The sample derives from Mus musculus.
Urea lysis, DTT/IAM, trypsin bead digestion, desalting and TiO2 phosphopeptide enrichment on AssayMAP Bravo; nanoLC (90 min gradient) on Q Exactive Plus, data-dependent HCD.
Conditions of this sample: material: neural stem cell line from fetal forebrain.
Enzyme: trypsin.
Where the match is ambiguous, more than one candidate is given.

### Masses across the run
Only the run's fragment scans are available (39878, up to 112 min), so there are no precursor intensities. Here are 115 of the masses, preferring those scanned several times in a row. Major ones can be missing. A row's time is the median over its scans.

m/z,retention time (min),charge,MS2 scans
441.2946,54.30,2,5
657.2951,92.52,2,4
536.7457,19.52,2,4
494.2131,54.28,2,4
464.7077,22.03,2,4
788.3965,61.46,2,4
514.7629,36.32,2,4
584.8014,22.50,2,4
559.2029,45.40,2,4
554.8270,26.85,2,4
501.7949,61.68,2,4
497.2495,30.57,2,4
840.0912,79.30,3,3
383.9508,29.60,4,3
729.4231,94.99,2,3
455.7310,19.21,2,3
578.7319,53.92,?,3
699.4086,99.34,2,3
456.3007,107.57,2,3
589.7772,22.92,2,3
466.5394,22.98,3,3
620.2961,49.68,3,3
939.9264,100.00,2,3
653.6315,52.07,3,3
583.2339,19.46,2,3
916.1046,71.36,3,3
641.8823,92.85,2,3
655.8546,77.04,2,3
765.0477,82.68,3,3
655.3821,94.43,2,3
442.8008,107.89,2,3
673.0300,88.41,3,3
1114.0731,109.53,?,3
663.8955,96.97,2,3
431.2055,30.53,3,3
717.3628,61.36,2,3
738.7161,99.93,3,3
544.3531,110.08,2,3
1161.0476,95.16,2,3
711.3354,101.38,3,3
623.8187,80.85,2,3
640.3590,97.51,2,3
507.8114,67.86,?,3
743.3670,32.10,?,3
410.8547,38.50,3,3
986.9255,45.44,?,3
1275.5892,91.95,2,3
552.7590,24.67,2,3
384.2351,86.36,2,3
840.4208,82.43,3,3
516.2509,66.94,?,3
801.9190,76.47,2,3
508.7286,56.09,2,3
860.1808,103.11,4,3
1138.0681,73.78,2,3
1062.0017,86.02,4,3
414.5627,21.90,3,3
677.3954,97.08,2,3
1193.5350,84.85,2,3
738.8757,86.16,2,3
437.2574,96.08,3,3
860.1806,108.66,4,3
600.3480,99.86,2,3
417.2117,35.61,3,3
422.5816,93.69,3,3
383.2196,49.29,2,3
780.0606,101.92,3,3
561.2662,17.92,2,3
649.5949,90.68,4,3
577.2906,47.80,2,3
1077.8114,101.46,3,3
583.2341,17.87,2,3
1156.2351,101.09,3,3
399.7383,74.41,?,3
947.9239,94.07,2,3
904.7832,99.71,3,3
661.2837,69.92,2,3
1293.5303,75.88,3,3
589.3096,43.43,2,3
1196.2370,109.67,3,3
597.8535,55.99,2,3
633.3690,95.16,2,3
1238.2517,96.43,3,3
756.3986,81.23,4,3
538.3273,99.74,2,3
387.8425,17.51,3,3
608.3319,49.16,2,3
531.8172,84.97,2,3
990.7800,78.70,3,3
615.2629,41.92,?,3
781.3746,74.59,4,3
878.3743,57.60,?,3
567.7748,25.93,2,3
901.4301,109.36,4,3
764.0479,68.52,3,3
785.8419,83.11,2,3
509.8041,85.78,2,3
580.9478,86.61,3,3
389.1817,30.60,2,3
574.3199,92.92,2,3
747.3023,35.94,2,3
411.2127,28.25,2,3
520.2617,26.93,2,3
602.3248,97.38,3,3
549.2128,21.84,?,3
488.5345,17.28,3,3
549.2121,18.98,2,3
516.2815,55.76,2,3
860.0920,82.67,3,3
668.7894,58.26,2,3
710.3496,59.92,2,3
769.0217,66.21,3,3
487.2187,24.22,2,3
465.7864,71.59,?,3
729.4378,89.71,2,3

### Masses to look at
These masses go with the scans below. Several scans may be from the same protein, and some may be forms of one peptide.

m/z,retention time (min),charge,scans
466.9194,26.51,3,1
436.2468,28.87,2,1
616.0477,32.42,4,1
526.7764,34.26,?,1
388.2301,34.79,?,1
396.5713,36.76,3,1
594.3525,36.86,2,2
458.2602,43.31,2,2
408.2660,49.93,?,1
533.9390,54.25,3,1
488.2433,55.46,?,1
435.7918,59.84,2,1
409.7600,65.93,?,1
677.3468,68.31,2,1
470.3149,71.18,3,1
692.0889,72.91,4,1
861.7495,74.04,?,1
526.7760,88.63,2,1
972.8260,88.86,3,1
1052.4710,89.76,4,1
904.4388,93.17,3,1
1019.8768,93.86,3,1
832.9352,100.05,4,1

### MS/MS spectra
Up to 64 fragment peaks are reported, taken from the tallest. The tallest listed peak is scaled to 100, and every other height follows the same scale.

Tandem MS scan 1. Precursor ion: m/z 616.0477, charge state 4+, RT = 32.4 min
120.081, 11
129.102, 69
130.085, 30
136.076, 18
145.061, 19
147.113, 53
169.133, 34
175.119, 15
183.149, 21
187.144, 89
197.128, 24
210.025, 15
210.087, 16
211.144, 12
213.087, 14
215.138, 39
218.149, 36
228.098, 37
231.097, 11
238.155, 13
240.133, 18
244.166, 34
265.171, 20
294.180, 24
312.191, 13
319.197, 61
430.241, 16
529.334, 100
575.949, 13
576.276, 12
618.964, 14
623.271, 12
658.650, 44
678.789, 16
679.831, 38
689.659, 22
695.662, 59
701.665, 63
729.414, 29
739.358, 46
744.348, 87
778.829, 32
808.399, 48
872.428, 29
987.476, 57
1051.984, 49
Putative peptide: GSTIETEQKEDRNEDAEPITAK (high, 99%)
Protein: Protein enabled homolog (Enah, Q03173)
Annotation: y1-H2O = 129.10; y1-NH3 = 130.09; b2 = 145.06; y1 = 147.11; internal-PI-CO = 183.15; internal-TI-CO = 187.14; internal-TI-H2O = 197.13; internal-PI = 211.14; internal-ET-H2O = 213.09; internal-TI = 215.14; y2 = 218.15; b3-H2O = 228.10; internal-ET = 231.10; y5 2+ = 265.17; internal-PIT-H2O = 294.18; internal-PIT = 312.19; y3 = 319.20; y5 = 529.33; y17 3+ = 658.65; y12 2+ = 679.83; y18 3+ = 701.67; y7 = 729.41; y19 3+ = 739.36; y13 2+ = 744.35; y14 2+ = 808.40; y15 2+ = 872.43; y17 2+ = 987.48; y18 2+ = 1051.98

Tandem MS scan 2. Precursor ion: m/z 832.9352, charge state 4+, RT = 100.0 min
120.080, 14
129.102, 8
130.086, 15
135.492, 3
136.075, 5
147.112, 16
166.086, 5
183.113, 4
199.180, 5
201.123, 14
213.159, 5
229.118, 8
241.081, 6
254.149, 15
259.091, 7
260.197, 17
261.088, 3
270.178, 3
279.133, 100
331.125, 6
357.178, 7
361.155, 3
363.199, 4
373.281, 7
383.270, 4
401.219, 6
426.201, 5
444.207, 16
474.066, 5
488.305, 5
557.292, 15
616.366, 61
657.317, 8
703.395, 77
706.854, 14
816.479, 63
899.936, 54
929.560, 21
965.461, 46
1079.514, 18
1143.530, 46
Putative peptide: SKFPEHTIMAGNVVTGEMVEELILSGADIIK (high, 99%)
Protein: GMP reductase 1 (Gmpr, Q9DCZ1)
Annotation: immonium F = 120.08; y1-H2O = 129.10; y1-NH3 = 130.09; y1 = 147.11; internal-VT-H2O = 183.11; internal-VT = 201.12; internal-VE = 229.12; internal-EE-H2O = 241.08; internal-EE = 259.09; y2 = 260.20; internal-EM = 261.09; internal-SGAD = 331.13; internal-GADI = 357.18; b3 = 363.20; y3 = 373.28; y4 = 488.31; y6 = 616.37; b12 2+ = 657.32; y7 = 703.40; b13 2+ = 706.85; y8 = 816.48; b17 2+ = 899.94; y9 = 929.56; b18 2+ = 965.46; b20 2+ = 1079.51

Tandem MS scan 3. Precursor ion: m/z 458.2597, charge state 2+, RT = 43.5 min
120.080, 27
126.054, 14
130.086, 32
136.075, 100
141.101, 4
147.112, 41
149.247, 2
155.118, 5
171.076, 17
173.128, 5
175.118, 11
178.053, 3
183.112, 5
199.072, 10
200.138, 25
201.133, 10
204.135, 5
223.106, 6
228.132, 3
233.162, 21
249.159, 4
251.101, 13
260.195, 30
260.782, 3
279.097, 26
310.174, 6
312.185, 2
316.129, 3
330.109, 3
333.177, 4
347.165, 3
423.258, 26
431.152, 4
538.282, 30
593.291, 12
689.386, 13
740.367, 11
Putative peptide: no reliable match

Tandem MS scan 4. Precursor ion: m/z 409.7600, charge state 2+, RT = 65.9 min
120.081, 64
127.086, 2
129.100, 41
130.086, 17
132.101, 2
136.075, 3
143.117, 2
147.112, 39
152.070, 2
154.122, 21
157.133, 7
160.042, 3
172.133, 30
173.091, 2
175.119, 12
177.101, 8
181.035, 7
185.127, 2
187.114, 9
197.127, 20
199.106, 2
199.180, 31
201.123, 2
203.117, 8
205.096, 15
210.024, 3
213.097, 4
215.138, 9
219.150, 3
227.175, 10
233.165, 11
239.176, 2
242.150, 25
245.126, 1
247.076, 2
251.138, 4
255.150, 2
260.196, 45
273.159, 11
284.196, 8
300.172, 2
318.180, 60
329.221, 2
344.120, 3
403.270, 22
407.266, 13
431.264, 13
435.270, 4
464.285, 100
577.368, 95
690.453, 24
Putative peptide: GAIIGFLK (high, 99%)
Protein: Alpha-tubulin N-acetyltransferase 1 (Atat1, Q8K341)
Annotation: immonium F = 120.08; y1-H2O = 129.10; y1-NH3 = 130.09; y1 = 147.11; internal-AI-CO = 157.13; internal-GF-CO = 177.10; internal-AI = 185.13; internal-II-CO = 199.18; internal-GF = 205.10; internal-II = 227.18; b3 = 242.15; y2 = 260.20; internal-IIG = 284.20; internal-IGF = 318.18; y3 = 407.27; internal-IIGF = 431.26; y4 = 464.29; y5 = 577.37; y6 = 690.45

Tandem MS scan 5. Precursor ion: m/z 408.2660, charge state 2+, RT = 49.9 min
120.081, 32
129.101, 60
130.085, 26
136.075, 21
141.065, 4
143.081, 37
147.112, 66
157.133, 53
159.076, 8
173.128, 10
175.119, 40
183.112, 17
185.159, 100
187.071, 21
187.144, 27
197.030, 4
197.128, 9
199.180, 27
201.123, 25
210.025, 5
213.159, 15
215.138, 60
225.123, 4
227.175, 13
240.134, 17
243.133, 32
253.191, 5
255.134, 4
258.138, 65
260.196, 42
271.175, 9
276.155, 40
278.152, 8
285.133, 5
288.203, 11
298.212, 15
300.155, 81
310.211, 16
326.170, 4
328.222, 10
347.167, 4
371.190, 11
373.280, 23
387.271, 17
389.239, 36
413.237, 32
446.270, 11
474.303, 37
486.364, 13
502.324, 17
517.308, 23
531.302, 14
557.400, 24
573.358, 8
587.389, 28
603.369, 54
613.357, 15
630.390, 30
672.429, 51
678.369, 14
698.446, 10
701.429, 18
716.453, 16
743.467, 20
Putative peptide: VLTLIEK (high, 98%)
Protein: Prolow-density lipoprotein receptor-related protein 1 (Lrp1, Q91ZX7)
Annotation: y1-H2O = 129.10; y1-NH3 = 130.09; y1 = 147.11; b2 = 213.16; y2 = 276.16; y3 = 389.24; y4 = 502.32; y5 = 603.37; y6-H2O = 698.45; y6 = 716.45

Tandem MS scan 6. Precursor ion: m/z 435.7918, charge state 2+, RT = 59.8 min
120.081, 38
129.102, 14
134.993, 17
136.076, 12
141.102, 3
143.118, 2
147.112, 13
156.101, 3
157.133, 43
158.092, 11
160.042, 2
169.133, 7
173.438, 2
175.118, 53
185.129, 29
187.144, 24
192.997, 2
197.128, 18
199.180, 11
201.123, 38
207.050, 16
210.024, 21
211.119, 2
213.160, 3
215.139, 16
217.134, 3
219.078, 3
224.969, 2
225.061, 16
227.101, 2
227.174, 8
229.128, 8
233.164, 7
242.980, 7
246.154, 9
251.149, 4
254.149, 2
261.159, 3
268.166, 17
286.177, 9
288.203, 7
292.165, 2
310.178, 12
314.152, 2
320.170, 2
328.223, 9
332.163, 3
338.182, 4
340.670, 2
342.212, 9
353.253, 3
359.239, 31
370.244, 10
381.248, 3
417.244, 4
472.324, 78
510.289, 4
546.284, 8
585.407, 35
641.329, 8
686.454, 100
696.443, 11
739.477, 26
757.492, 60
Putative peptide: IATLLLAR (high, 99%)
Protein: Oligodendrocyte transcription factor 1 (Olig1, Q9JKN5) (or a close relative)
Annotation: a2 = 157.13; y1-NH3 = 158.09; y1 = 175.12; b2 = 185.13; internal-TL-CO = 187.14; internal-TL-H2O = 197.13; internal-LL-CO = 199.18; internal-TL = 215.14; internal-LL = 227.17; y2-NH3 = 229.13; y2 = 246.15; b3-H2O = 268.17; b3 = 286.18; internal-TLL = 328.22; y3-NH3 = 342.21; y3 = 359.24; y7-H2O 2+ = 370.24; b4-H2O = 381.25; y4 = 472.32; y5 = 585.41; y6 = 686.45; y7-H2O = 739.48; y7 = 757.49

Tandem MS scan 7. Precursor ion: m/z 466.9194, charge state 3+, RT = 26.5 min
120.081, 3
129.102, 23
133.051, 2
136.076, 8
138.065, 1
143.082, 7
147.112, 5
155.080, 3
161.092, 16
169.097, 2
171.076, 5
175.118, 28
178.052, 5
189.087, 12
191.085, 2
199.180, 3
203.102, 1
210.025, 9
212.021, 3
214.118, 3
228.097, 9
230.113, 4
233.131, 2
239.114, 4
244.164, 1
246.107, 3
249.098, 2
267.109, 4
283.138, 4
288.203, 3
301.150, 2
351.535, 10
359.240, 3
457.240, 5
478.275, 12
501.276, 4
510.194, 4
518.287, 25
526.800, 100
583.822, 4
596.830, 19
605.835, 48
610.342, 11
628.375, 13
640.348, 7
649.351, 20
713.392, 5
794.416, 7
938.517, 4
Putative peptide: TSGTPGNRPGSVIR (high, 99%)
Protein: C-Jun-amino-terminal kinase-interacting protein 4 (Spag9, Q58A65)
Annotation: internal-PG = 155.08; a2 = 161.09; b2-H2O = 171.08; y1 = 175.12; b2 = 189.09; b3-H2O = 228.10; b3 = 246.11; y2 = 288.20; y9 2+ = 478.28; y10-NH3 2+ = 518.29; y10 2+ = 526.80; y12-H2O 2+ = 596.83; y12 2+ = 605.84; y6 = 628.38; y13-H2O 2+ = 640.35; y13 2+ = 649.35; y9-NH3 = 938.52

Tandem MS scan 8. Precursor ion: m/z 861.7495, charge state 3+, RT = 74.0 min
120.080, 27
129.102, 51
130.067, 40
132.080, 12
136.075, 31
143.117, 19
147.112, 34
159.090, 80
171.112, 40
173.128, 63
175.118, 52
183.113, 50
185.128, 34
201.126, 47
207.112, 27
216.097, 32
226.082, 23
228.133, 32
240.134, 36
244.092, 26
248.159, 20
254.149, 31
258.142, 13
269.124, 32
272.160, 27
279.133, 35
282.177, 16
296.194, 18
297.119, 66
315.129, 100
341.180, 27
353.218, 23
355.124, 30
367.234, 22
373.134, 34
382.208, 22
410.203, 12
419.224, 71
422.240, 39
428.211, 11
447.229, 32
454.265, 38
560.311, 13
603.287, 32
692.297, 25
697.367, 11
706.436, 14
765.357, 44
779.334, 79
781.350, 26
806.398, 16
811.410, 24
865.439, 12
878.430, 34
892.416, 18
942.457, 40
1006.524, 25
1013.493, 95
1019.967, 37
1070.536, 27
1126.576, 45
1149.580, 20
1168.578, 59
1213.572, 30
Putative peptide: ENALVQMADASQAQLAMNHLSGQR (high, 99%)
Protein: Polypyrimidine tract-binding protein 3 (Ptbp3, Q8BHD7)
Annotation: y1 = 175.12; a2 = 216.10; b2-H2O = 226.08; internal-LSG-H2O = 240.13; b2 = 244.09; internal-LSG = 258.14; b3-H2O = 297.12; b3 = 315.13; b4-H2O = 410.20; b4 = 428.21; y4 = 447.23; y5 = 560.31; y6 = 697.37; y15 2+ = 806.40; y7 = 811.41; y8 = 942.46; y9 = 1013.49; y19-H2O 2+ = 1019.97; y10 = 1126.58

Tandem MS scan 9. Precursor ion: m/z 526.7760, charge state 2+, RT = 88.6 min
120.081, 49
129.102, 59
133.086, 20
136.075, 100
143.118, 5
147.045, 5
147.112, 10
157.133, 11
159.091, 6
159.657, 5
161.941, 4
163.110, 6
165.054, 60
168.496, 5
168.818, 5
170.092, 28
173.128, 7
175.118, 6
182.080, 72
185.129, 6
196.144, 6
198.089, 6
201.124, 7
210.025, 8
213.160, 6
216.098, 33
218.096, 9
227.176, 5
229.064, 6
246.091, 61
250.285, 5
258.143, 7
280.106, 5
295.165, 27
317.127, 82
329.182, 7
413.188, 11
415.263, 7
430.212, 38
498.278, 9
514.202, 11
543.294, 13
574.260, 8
Putative peptide: NMALLSQLY (high, 99%)
Protein: ELAV-like protein 1 (Elavl1, P70372)
Annotation: immonium Y = 136.08; internal-AL-CO = 157.13; internal-LS-CO = 173.13; y1 = 182.08; internal-AL = 185.13; internal-SQ-H2O = 198.09; internal-LS = 201.12; internal-SQ = 216.10; a2 = 218.10; internal-LL = 227.18; b2-NH3 = 229.06; b2 = 246.09; y2 = 295.17; b3 = 317.13; internal-LSQ = 329.18; b4-NH3 = 413.19; b4 = 430.21; b5 = 543.29

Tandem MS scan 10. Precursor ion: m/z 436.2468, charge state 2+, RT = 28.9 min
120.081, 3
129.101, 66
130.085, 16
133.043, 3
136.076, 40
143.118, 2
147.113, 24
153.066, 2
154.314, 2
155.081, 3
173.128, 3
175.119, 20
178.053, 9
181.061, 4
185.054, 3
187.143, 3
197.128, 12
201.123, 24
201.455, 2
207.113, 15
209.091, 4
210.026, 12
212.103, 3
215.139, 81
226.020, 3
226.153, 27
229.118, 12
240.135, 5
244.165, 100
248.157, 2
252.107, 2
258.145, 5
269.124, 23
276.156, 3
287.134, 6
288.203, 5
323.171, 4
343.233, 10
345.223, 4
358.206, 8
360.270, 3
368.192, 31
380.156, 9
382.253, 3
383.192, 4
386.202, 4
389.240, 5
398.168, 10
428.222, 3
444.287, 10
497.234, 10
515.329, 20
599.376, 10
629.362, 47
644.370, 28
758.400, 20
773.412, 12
Putative peptide: LEGGATVPK (high, 99%)
Protein: F-actin-uncapping protein LRRC16A (Carmil1, Q6EDY6)
Annotation: y1-H2O = 129.10; y1-NH3 = 130.09; y1 = 147.11; internal-TV-CO = 173.13; internal-VP = 197.13; internal-TV = 201.12; a2 = 215.14; y2-H2O = 226.15; y2 = 244.17; internal-GGAT = 287.13; y3 = 343.23; b5 = 428.22; y4 = 444.29; y5 = 515.33; y7 = 629.36; y8 = 758.40

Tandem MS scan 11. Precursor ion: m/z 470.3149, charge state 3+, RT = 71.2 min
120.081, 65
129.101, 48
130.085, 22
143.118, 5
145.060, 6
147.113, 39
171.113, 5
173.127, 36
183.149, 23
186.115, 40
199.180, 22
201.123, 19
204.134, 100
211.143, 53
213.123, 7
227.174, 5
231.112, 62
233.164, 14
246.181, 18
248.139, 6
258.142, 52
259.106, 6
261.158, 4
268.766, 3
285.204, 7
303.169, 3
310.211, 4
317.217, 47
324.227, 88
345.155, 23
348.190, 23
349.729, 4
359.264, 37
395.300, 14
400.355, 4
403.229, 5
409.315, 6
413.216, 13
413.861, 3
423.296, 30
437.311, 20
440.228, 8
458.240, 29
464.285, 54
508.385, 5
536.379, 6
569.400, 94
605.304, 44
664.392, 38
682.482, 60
Putative peptide: ILILQKLNNLVK (fairly high, 90%)
Protein: Poly(A) polymerase beta (Papolb, Q9WVP6)
Annotation: y1-H2O = 129.10; y1-NH3 = 130.09; y1 = 147.11; a2 = 199.18; b2 = 227.17; y2 = 246.18; y3 = 359.26

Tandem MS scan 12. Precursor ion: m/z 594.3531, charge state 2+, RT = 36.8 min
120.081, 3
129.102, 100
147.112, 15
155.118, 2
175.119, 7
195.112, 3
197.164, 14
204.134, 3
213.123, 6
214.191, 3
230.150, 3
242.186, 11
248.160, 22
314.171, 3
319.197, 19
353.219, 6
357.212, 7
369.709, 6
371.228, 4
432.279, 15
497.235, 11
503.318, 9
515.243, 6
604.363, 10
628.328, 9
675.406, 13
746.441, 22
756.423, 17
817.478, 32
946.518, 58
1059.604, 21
Putative peptide: KLEAAATALATK (high, 99%)
Protein: Large ribosomal subunit protein uL4 (Rpl4, Q9D8E6)
Annotation: y1-H2O = 129.10; y1 = 147.11; a2 = 214.19; y2-H2O = 230.15; b2 = 242.19; y2 = 248.16; internal-LEA = 314.17; y3 = 319.20; b3-H2O = 353.22; internal-ATAL = 357.21; b8-H2O 2+ = 369.71; b3 = 371.23; y4 = 432.28; y5 = 503.32; y6 = 604.36; y7 = 675.41; y8 = 746.44; b8 = 756.42; y9 = 817.48; y10 = 946.52; y11 = 1059.60

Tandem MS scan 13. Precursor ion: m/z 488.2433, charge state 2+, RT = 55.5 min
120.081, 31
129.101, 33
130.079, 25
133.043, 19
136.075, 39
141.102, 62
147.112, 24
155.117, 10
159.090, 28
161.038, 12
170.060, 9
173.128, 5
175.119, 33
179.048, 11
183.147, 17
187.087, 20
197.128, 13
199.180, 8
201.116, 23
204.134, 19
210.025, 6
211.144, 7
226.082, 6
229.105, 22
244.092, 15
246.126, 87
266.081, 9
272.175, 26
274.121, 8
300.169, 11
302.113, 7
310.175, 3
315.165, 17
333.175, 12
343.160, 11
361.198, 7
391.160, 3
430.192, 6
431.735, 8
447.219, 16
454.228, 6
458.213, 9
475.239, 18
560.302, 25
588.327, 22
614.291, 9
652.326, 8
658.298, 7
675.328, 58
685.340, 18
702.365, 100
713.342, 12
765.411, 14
Putative peptide: C[Carbamidomethyl]ININWR (high, 99%)
Protein: Prolow-density lipoprotein receptor-related protein 1 (Lrp1, Q91ZX7)
Annotation: a1 = 133.04; immonium W = 159.09; y1 = 175.12; a2 = 246.13; b2 = 274.12; y2 = 361.20; y3-NH3 = 458.21; y3 = 475.24; y4 = 588.33; y5-NH3 = 685.34; y5 = 702.37

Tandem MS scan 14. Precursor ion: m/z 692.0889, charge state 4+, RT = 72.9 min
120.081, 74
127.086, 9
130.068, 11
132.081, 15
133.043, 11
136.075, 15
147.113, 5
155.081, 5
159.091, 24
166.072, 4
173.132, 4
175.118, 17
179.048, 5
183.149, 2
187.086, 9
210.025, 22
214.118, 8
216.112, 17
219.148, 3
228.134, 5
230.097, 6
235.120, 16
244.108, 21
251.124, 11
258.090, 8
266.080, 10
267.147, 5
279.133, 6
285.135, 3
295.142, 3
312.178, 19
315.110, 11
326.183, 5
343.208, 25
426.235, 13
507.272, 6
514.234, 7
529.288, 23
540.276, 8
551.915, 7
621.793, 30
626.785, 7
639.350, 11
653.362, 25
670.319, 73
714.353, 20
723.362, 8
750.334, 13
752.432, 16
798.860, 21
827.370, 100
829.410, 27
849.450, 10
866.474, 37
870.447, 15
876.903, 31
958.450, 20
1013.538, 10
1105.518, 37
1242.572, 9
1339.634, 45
Putative peptide: IPSQLNVNFVGPC[Carbamidomethyl]PHFEHYWPAR (high, 98%)
Protein: Peroxisomal carnitine O-octanoyltransferase (Crot, Q9DC50)
Annotation: immonium F = 120.08; internal-GP-CO = 127.09; immonium C(cam) = 133.04; immonium Y = 136.08; internal-GP = 155.08; immonium W = 159.09; y1 = 175.12; a2 = 183.15; internal-NV = 214.12; internal-LN = 228.13; internal-PC[Carbamidomethyl]-CO = 230.10; internal-PH = 235.12; internal-PC[Carbamidomethyl] = 258.09; internal-HF = 285.14; internal-GPC[Carbamidomethyl] = 315.11; y3-NH3 = 326.18; y3 = 343.21; b4 = 426.24; y4 = 529.29; internal-PSQLN = 540.28; y13 3+ = 551.92; y9 2+ = 621.79; b6 = 653.36; y10 2+ = 670.32; y11 2+ = 750.33; b7 = 752.43; y12 2+ = 798.86; y13 2+ = 827.37; y6 = 829.41; b8-NH3 = 849.45; b8 = 866.47; y14 2+ = 876.90; y7 = 958.45; b9 = 1013.54; y8 = 1105.52; y9 = 1242.57; y10 = 1339.63

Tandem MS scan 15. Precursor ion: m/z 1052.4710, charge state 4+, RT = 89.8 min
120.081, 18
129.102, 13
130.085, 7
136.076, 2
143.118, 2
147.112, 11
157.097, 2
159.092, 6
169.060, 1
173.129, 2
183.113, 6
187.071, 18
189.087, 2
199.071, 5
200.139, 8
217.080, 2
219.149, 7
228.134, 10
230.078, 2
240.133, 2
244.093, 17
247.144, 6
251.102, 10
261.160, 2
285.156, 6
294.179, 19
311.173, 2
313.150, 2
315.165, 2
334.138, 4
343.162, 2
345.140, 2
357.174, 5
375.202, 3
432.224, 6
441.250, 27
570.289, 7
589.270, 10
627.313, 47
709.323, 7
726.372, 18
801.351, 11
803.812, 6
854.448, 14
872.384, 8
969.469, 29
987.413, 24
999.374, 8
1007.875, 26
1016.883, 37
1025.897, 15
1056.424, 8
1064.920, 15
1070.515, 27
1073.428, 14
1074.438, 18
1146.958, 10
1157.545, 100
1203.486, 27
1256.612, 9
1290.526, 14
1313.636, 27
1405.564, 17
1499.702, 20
Putative peptide: DYGPRPDADSESDNSDNNTIFVQGLGEGVSTDQVGEFFK (high, 99%)
Protein: TAF15 RNA polymerase II, TATA box binding protein (TBP)-associated factor (Taf15, Q8BQ46)
Annotation: immonium F = 120.08; y1-H2O = 129.10; y1-NH3 = 130.09; immonium Y = 136.08; y1 = 147.11; internal-GV = 157.10; internal-DA = 187.07; internal-ST = 189.09; internal-SE-H2O = 199.07; internal-VQ-CO = 200.14; internal-SE = 217.08; internal-FV-CO = 219.15; internal-VQ = 228.13; internal-DN = 230.08; internal-DQ = 244.09; internal-FV = 247.14; a2 = 251.10; internal-IF = 261.16; internal-VQG = 285.16; y2 = 294.18; internal-GEF = 334.14; internal-DQV = 343.16; internal-TDQ = 345.14; internal-GLGE = 357.17; internal-FVQ = 375.20; internal-FVQG = 432.22; y3 = 441.25; y4 = 570.29; b5 = 589.27; y5 = 627.31; y6 = 726.37; b7 = 801.35; b15 2+ = 803.81; y7 = 854.45; b8 = 872.38; y8 = 969.47; b9 = 987.41; b19-H2O 2+ = 1016.88; b19 2+ = 1025.90; b10-H2O = 1056.42; y9 = 1070.52; b20-H2O 2+ = 1073.43; b10 = 1074.44; b21-H2O 2+ = 1146.96; y10 = 1157.55; b11 = 1203.49; y11 = 1256.61; b12 = 1290.53; y12 = 1313.64; b13 = 1405.56; y14 = 1499.70

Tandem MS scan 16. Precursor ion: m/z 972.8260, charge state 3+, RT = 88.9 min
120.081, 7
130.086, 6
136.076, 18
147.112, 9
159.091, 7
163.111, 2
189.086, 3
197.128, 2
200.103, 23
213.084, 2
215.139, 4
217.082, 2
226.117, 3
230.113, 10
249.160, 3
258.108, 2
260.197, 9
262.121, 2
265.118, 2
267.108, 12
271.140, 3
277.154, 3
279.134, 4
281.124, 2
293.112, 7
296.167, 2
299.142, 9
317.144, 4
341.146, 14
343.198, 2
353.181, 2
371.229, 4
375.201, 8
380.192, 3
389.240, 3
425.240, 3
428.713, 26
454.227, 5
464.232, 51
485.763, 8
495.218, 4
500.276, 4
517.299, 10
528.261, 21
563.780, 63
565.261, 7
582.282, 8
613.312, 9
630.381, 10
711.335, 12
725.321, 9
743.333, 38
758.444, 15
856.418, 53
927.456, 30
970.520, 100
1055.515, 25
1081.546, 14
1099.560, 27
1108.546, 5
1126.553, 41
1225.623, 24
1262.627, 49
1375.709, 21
Putative peptide: HELDTFLAQAVSTQLYEPDQLQELK (high, 99%)
Protein: Constitutive coactivator of PPAR-gamma-like protein 2 (Fam120c, Q8C3F2)
Annotation: immonium F = 120.08; y1-NH3 = 130.09; immonium Y = 136.08; y1 = 147.11; internal-ST = 189.09; internal-AQ = 200.10; internal-DT = 217.08; internal-TQ = 230.11; internal-LY-CO = 249.16; internal-QE = 258.11; y2 = 260.20; internal-YE-CO = 265.12; b2 = 267.11; internal-AQA = 271.14; internal-LY = 277.15; internal-YE = 293.11; internal-STQ = 317.14; internal-PDQ = 341.15; internal-TQL = 343.20; y3-H2O = 371.23; b3 = 380.19; y3 = 389.24; b7 2+ = 428.71; internal-PDQL = 454.23; b8 2+ = 464.23; y8 2+ = 485.76; b4 = 495.22; y4-NH3 = 500.28; y4 = 517.30; b9 2+ = 528.26; b10 2+ = 563.78; b11 2+ = 613.31; y5 = 630.38; internal-PDQLQE = 711.34; b6-H2O = 725.32; b6 = 743.33; y6 = 758.44; b7 = 856.42; b8 = 927.46; y8 = 970.52; b9 = 1055.52; y9-H2O = 1081.55; y9 = 1099.56; b10-H2O = 1108.55; b10 = 1126.55; b11 = 1225.62; y10 = 1262.63; y11 = 1375.71

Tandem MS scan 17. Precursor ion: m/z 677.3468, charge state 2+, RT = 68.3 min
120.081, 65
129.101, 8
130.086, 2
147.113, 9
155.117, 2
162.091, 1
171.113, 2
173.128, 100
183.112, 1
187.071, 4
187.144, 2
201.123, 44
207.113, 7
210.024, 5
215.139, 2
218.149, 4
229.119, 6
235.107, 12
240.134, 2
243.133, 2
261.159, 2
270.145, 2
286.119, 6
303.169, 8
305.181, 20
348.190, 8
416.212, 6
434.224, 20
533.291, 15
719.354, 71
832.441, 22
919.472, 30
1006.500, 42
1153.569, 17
Putative peptide: SLFSSIGEVESAK (high, 99%)
Protein: ELAV-like protein 1 (Elavl1, P70372)
Annotation: immonium F = 120.08; y1-H2O = 129.10; y1-NH3 = 130.09; y1 = 147.11; internal-IG = 171.11; a2 = 173.13; b2-H2O = 183.11; internal-GE = 187.07; b2 = 201.12; internal-FS-CO = 207.11; y2 = 218.15; internal-EV = 229.12; internal-FS = 235.11; internal-LF = 261.16; y3 = 305.18; b3 = 348.19; y4-H2O = 416.21; y4 = 434.22; y5 = 533.29; y7 = 719.35; y8 = 832.44; y9 = 919.47; y10 = 1006.50; y11 = 1153.57

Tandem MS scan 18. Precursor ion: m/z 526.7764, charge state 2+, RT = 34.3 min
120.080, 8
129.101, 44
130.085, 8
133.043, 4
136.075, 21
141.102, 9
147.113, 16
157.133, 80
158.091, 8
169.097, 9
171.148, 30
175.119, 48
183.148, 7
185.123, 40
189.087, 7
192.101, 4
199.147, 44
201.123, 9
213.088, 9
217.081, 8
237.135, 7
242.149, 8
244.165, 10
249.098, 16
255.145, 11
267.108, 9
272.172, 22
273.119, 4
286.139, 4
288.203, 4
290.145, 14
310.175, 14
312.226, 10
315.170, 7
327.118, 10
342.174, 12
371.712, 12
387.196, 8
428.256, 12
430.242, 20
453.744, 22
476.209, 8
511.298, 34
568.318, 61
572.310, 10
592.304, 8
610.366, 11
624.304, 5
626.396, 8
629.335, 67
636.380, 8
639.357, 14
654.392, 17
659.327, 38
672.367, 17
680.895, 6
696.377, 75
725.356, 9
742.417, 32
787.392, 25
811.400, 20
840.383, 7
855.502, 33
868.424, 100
Putative peptide: ALGDGAGPAAPR (high, 99%)
Protein: Oligodendrocyte transcription factor 1 (Olig1, Q9JKN5)
Annotation: a2 = 157.13; y1-NH3 = 158.09; y1 = 175.12; b3 = 242.15; y2-NH3 = 255.15; y2 = 272.17; internal-LGD = 286.14; y5 = 511.30; y6 = 568.32; y7 = 639.36; y8 = 696.38; y9 = 811.40; y10 = 868.42
Probable second peptide in the scan: VVLIGGKPDR [z=2] - y2 = 290.15; b3 = 312.23; y3 = 387.20; y5 = 572.31; y6 = 629.34; y7 = 742.42; y8 = 855.50

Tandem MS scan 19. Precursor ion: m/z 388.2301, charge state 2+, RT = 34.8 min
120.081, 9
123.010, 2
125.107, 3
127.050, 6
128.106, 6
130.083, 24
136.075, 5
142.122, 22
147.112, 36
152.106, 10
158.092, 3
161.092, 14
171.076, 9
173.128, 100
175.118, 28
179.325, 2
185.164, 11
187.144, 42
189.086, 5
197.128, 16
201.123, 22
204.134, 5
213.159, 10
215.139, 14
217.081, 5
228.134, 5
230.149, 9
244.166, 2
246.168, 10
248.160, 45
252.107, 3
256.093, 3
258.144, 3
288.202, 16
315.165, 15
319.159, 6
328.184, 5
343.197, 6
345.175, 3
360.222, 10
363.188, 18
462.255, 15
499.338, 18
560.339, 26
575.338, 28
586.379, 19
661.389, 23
Putative peptide: SIIVDTK (high, 99%)
Protein: Prolow-density lipoprotein receptor-related protein 1 (Lrp1, Q91ZX7)
Annotation: y1 = 147.11; a2 = 173.13; b2 = 201.12; y2-H2O = 230.15; y2 = 248.16; internal-IVD = 328.18; y3-H2O = 345.18; y3 = 363.19; y4 = 462.26; y5 = 575.34

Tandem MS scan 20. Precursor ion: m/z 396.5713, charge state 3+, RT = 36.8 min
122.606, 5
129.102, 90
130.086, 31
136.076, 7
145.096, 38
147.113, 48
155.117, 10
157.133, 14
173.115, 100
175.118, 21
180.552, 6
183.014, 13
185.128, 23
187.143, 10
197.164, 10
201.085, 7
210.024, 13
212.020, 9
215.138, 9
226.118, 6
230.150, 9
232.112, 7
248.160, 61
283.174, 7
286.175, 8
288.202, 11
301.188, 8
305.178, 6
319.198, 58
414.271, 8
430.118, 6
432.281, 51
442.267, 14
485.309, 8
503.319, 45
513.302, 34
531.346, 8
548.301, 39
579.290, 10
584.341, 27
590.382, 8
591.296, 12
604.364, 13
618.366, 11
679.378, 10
Same neutral mass as scan 12, at another charge and at about the same time. Shared peaks include scan 12's y1, y2, y3, y4, y5 and y6.
Putative peptide: KLEAAATALATK (high, 99%)
Protein: Large ribosomal subunit protein uL4 (Rpl4, Q9D8E6)
Annotation: y1-H2O = 129.10; y1-NH3 = 130.09; y1 = 147.11; internal-AL-CO = 157.13; internal-AL = 185.13; internal-EA = 201.09; y2-H2O = 230.15; y2 = 248.16; internal-TAL = 286.18; y3-H2O = 301.19; y3 = 319.20; y4-H2O = 414.27; y4 = 432.28; b4 = 442.27; y5-H2O = 485.31; y5 = 503.32; b5 = 513.30; b6 = 584.34; y6 = 604.36

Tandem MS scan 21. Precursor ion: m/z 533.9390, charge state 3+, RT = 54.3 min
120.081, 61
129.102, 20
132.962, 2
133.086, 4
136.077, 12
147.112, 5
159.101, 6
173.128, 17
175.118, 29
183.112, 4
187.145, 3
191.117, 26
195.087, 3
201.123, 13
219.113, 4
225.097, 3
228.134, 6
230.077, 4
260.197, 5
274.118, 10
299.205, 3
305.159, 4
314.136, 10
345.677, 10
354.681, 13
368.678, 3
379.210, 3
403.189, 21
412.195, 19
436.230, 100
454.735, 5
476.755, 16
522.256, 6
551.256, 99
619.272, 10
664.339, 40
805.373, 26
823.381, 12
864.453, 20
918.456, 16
Putative peptide: AFGHHSVSLLDGGFR (high, 99%)
Protein: 3-mercaptopyruvate sulfurtransferase (Mpst, Q99J99)
Annotation: immonium F = 120.08; internal-SL-CO = 173.13; y1 = 175.12; internal-SL-H2O = 183.11; a2 = 191.12; internal-GH = 195.09; internal-SL = 201.12; b2 = 219.11; internal-HS = 225.10; internal-DGG = 230.08; y2-NH3 = 305.16; b7 2+ = 368.68; y3 = 379.21; b8-H2O 2+ = 403.19; b8 2+ = 412.20; y4 = 436.23; y5 = 551.26; b6-H2O = 619.27; y6 = 664.34; b8-H2O = 805.37; b8 = 823.38; y8 = 864.45; b9-H2O = 918.46

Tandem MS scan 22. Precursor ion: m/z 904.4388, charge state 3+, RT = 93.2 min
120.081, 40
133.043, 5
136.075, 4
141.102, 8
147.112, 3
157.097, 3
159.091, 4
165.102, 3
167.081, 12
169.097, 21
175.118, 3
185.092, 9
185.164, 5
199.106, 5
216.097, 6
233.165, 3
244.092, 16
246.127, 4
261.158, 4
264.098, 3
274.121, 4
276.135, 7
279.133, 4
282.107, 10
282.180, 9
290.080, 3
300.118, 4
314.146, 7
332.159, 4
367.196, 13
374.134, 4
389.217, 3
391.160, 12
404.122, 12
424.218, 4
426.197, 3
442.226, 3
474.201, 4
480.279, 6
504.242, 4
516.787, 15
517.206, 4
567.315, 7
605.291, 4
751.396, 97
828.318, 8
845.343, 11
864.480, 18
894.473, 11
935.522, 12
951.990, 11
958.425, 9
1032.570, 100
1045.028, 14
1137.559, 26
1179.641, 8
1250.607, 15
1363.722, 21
Putative peptide: NEC[Carbamidomethyl]LEAGALFQDPSFPALPSSLGYK (high, 99%)
Protein: Calpain-2 catalytic subunit (Capn2, O08529)
Annotation: immonium F = 120.08; immonium C(cam) = 133.04; immonium Y = 136.08; internal-PA-CO = 141.10; y1 = 147.11; internal-PS-CO = 157.10; internal-PS-H2O = 167.08; internal-PA = 169.10; internal-PS = 185.09; a2 = 216.10; internal-LF-CO = 233.17; b2 = 244.09; internal-C[Carbamidomethyl]L-CO = 246.13; internal-LF = 261.16; internal-C[Carbamidomethyl]L = 274.12; internal-FQ = 276.14; internal-DPS-H2O = 282.11; internal-PAL = 282.18; internal-EC[Carbamidomethyl] = 290.08; internal-DPS = 300.12; internal-PSF = 332.16; y3 = 367.20; internal-LFQ = 389.22; internal-FQD = 391.16; b3 = 404.12; internal-PSSLG = 442.23; internal-C[Carbamidomethyl]LEA = 474.20; y4 = 480.28; internal-LFQD = 504.24; y10 2+ = 516.79; b4 = 517.21; y5 = 567.32; internal-PSSLGY = 605.29; y7 = 751.40; b8-NH3 = 828.32; b8 = 845.34; y8 = 864.48; y9 = 935.52; b9 = 958.43; y10 = 1032.57; y11 = 1179.64; y13 = 1363.72

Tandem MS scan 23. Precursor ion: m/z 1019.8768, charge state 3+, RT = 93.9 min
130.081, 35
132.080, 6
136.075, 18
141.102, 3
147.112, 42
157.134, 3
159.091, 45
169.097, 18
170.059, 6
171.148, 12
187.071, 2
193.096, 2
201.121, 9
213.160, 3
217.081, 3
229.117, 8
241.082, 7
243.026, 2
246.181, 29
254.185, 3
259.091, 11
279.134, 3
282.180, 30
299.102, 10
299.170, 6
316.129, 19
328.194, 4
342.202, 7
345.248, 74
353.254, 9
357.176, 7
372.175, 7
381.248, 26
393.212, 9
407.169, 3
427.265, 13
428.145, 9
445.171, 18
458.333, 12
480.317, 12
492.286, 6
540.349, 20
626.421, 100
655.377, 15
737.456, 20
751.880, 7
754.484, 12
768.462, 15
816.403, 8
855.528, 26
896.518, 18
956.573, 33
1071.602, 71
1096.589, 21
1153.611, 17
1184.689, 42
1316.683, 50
Putative peptide: KAQVIDLQAEGYWEELLDTTQPAIVVK (high, 99%)
Protein: F-box only protein 2 (Fbxo2, Q80UW2)
Annotation: immonium Y = 136.08; internal-PA-CO = 141.10; y1 = 147.11; immonium W = 159.09; internal-PA = 169.10; internal-EG = 187.07; internal-ID-CO = 201.12; internal-VI = 213.16; internal-DT = 217.08; internal-ID = 229.12; internal-EE-H2O = 241.08; y2 = 246.18; internal-EE = 259.09; internal-PAI = 282.18; internal-AQV = 299.17; internal-WE = 316.13; b3 = 328.19; internal-IDL = 342.20; y3 = 345.25; internal-DLQ = 357.18; internal-EEL = 372.18; internal-PAIV = 381.25; internal-GYW = 407.17; b4 = 427.27; internal-WEE = 445.17; y4 = 458.33; internal-PAIVV = 480.32; b5 = 540.35; y6 = 626.42; b6 = 655.38; y7-NH3 = 737.46; b13 2+ = 751.88; y7 = 754.48; b7 = 768.46; b14 2+ = 816.40; y8 = 855.53; b8 = 896.52; y9 = 956.57; y10 = 1071.60; b10 = 1096.59; b11 = 1153.61; y11 = 1184.69; b12 = 1316.68

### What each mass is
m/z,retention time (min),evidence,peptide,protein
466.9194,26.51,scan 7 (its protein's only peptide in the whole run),TSGTPGNRPGSVIR,Spag9 (rests on one peptide)
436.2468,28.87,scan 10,LEGGATVPK,Carmil1
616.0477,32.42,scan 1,GSTIETEQKEDRNEDAEPITAK,Enah
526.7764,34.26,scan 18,ALGDGAGPAAPR,Olig1
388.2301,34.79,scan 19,SIIVDTK,Lrp1
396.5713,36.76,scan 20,KLEAAATALATK,Rpl4
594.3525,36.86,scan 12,KLEAAATALATK,Rpl4
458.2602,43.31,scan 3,not assigned,-
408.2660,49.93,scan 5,VLTLIEK,Lrp1
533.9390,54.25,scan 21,AFGHHSVSLLDGGFR,Mpst
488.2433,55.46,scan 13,C[Carbamidomethyl]ININWR,Lrp1
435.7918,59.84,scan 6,IATLLLAR,Olig1 (or a close relative)
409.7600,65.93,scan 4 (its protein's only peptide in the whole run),GAIIGFLK,Atat1 (rests on one peptide)
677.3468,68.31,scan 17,SLFSSIGEVESAK,Elavl1
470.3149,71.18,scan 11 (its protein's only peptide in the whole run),ILILQKLNNLVK,Papolb (rests on one peptide)
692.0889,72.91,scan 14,IPSQLNVNFVGPC[Carbamidomethyl]PHFEHYWPAR,Crot
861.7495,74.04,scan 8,ENALVQMADASQAQLAMNHLSGQR,Ptbp3
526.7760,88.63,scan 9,NMALLSQLY,Elavl1
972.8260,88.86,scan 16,HELDTFLAQAVSTQLYEPDQLQELK,Fam120c
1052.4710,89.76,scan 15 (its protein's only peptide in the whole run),DYGPRPDADSESDNSDNNTIFVQGLGEGVSTDQVGEFFK,Taf15 (rests on one peptide)
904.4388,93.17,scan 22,NEC[Carbamidomethyl]LEAGALFQDPSFPALPSSLGYK,Capn2
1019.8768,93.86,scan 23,KAQVIDLQAEGYWEELLDTTQPAIVVK,Fbxo2
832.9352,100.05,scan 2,SKFPEHTIMAGNVVTGEMVEELILSGADIIK,Gmpr

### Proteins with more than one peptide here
- Scans 5, 13 and 19: 3 peptides of Prolow-density lipoprotein receptor-related protein 1 (Lrp1, Q91ZX7). These scans cover residues 990-996, 2369-2375 and 3182-3188 of its 4545 residues.
- Scans 6 and 18: 2 peptides of Oligodendrocyte transcription factor 1 (Olig1, Q9JKN5). These scans cover residues 140-147 and 163-174 of its 260 residues. 1 of the peptides could also come from a close relative.
- Scans 9 and 17: 2 peptides of ELAV-like protein 1 (Elavl1, P70372). These scans cover residues 38-50 and 192-200 of its 326 residues.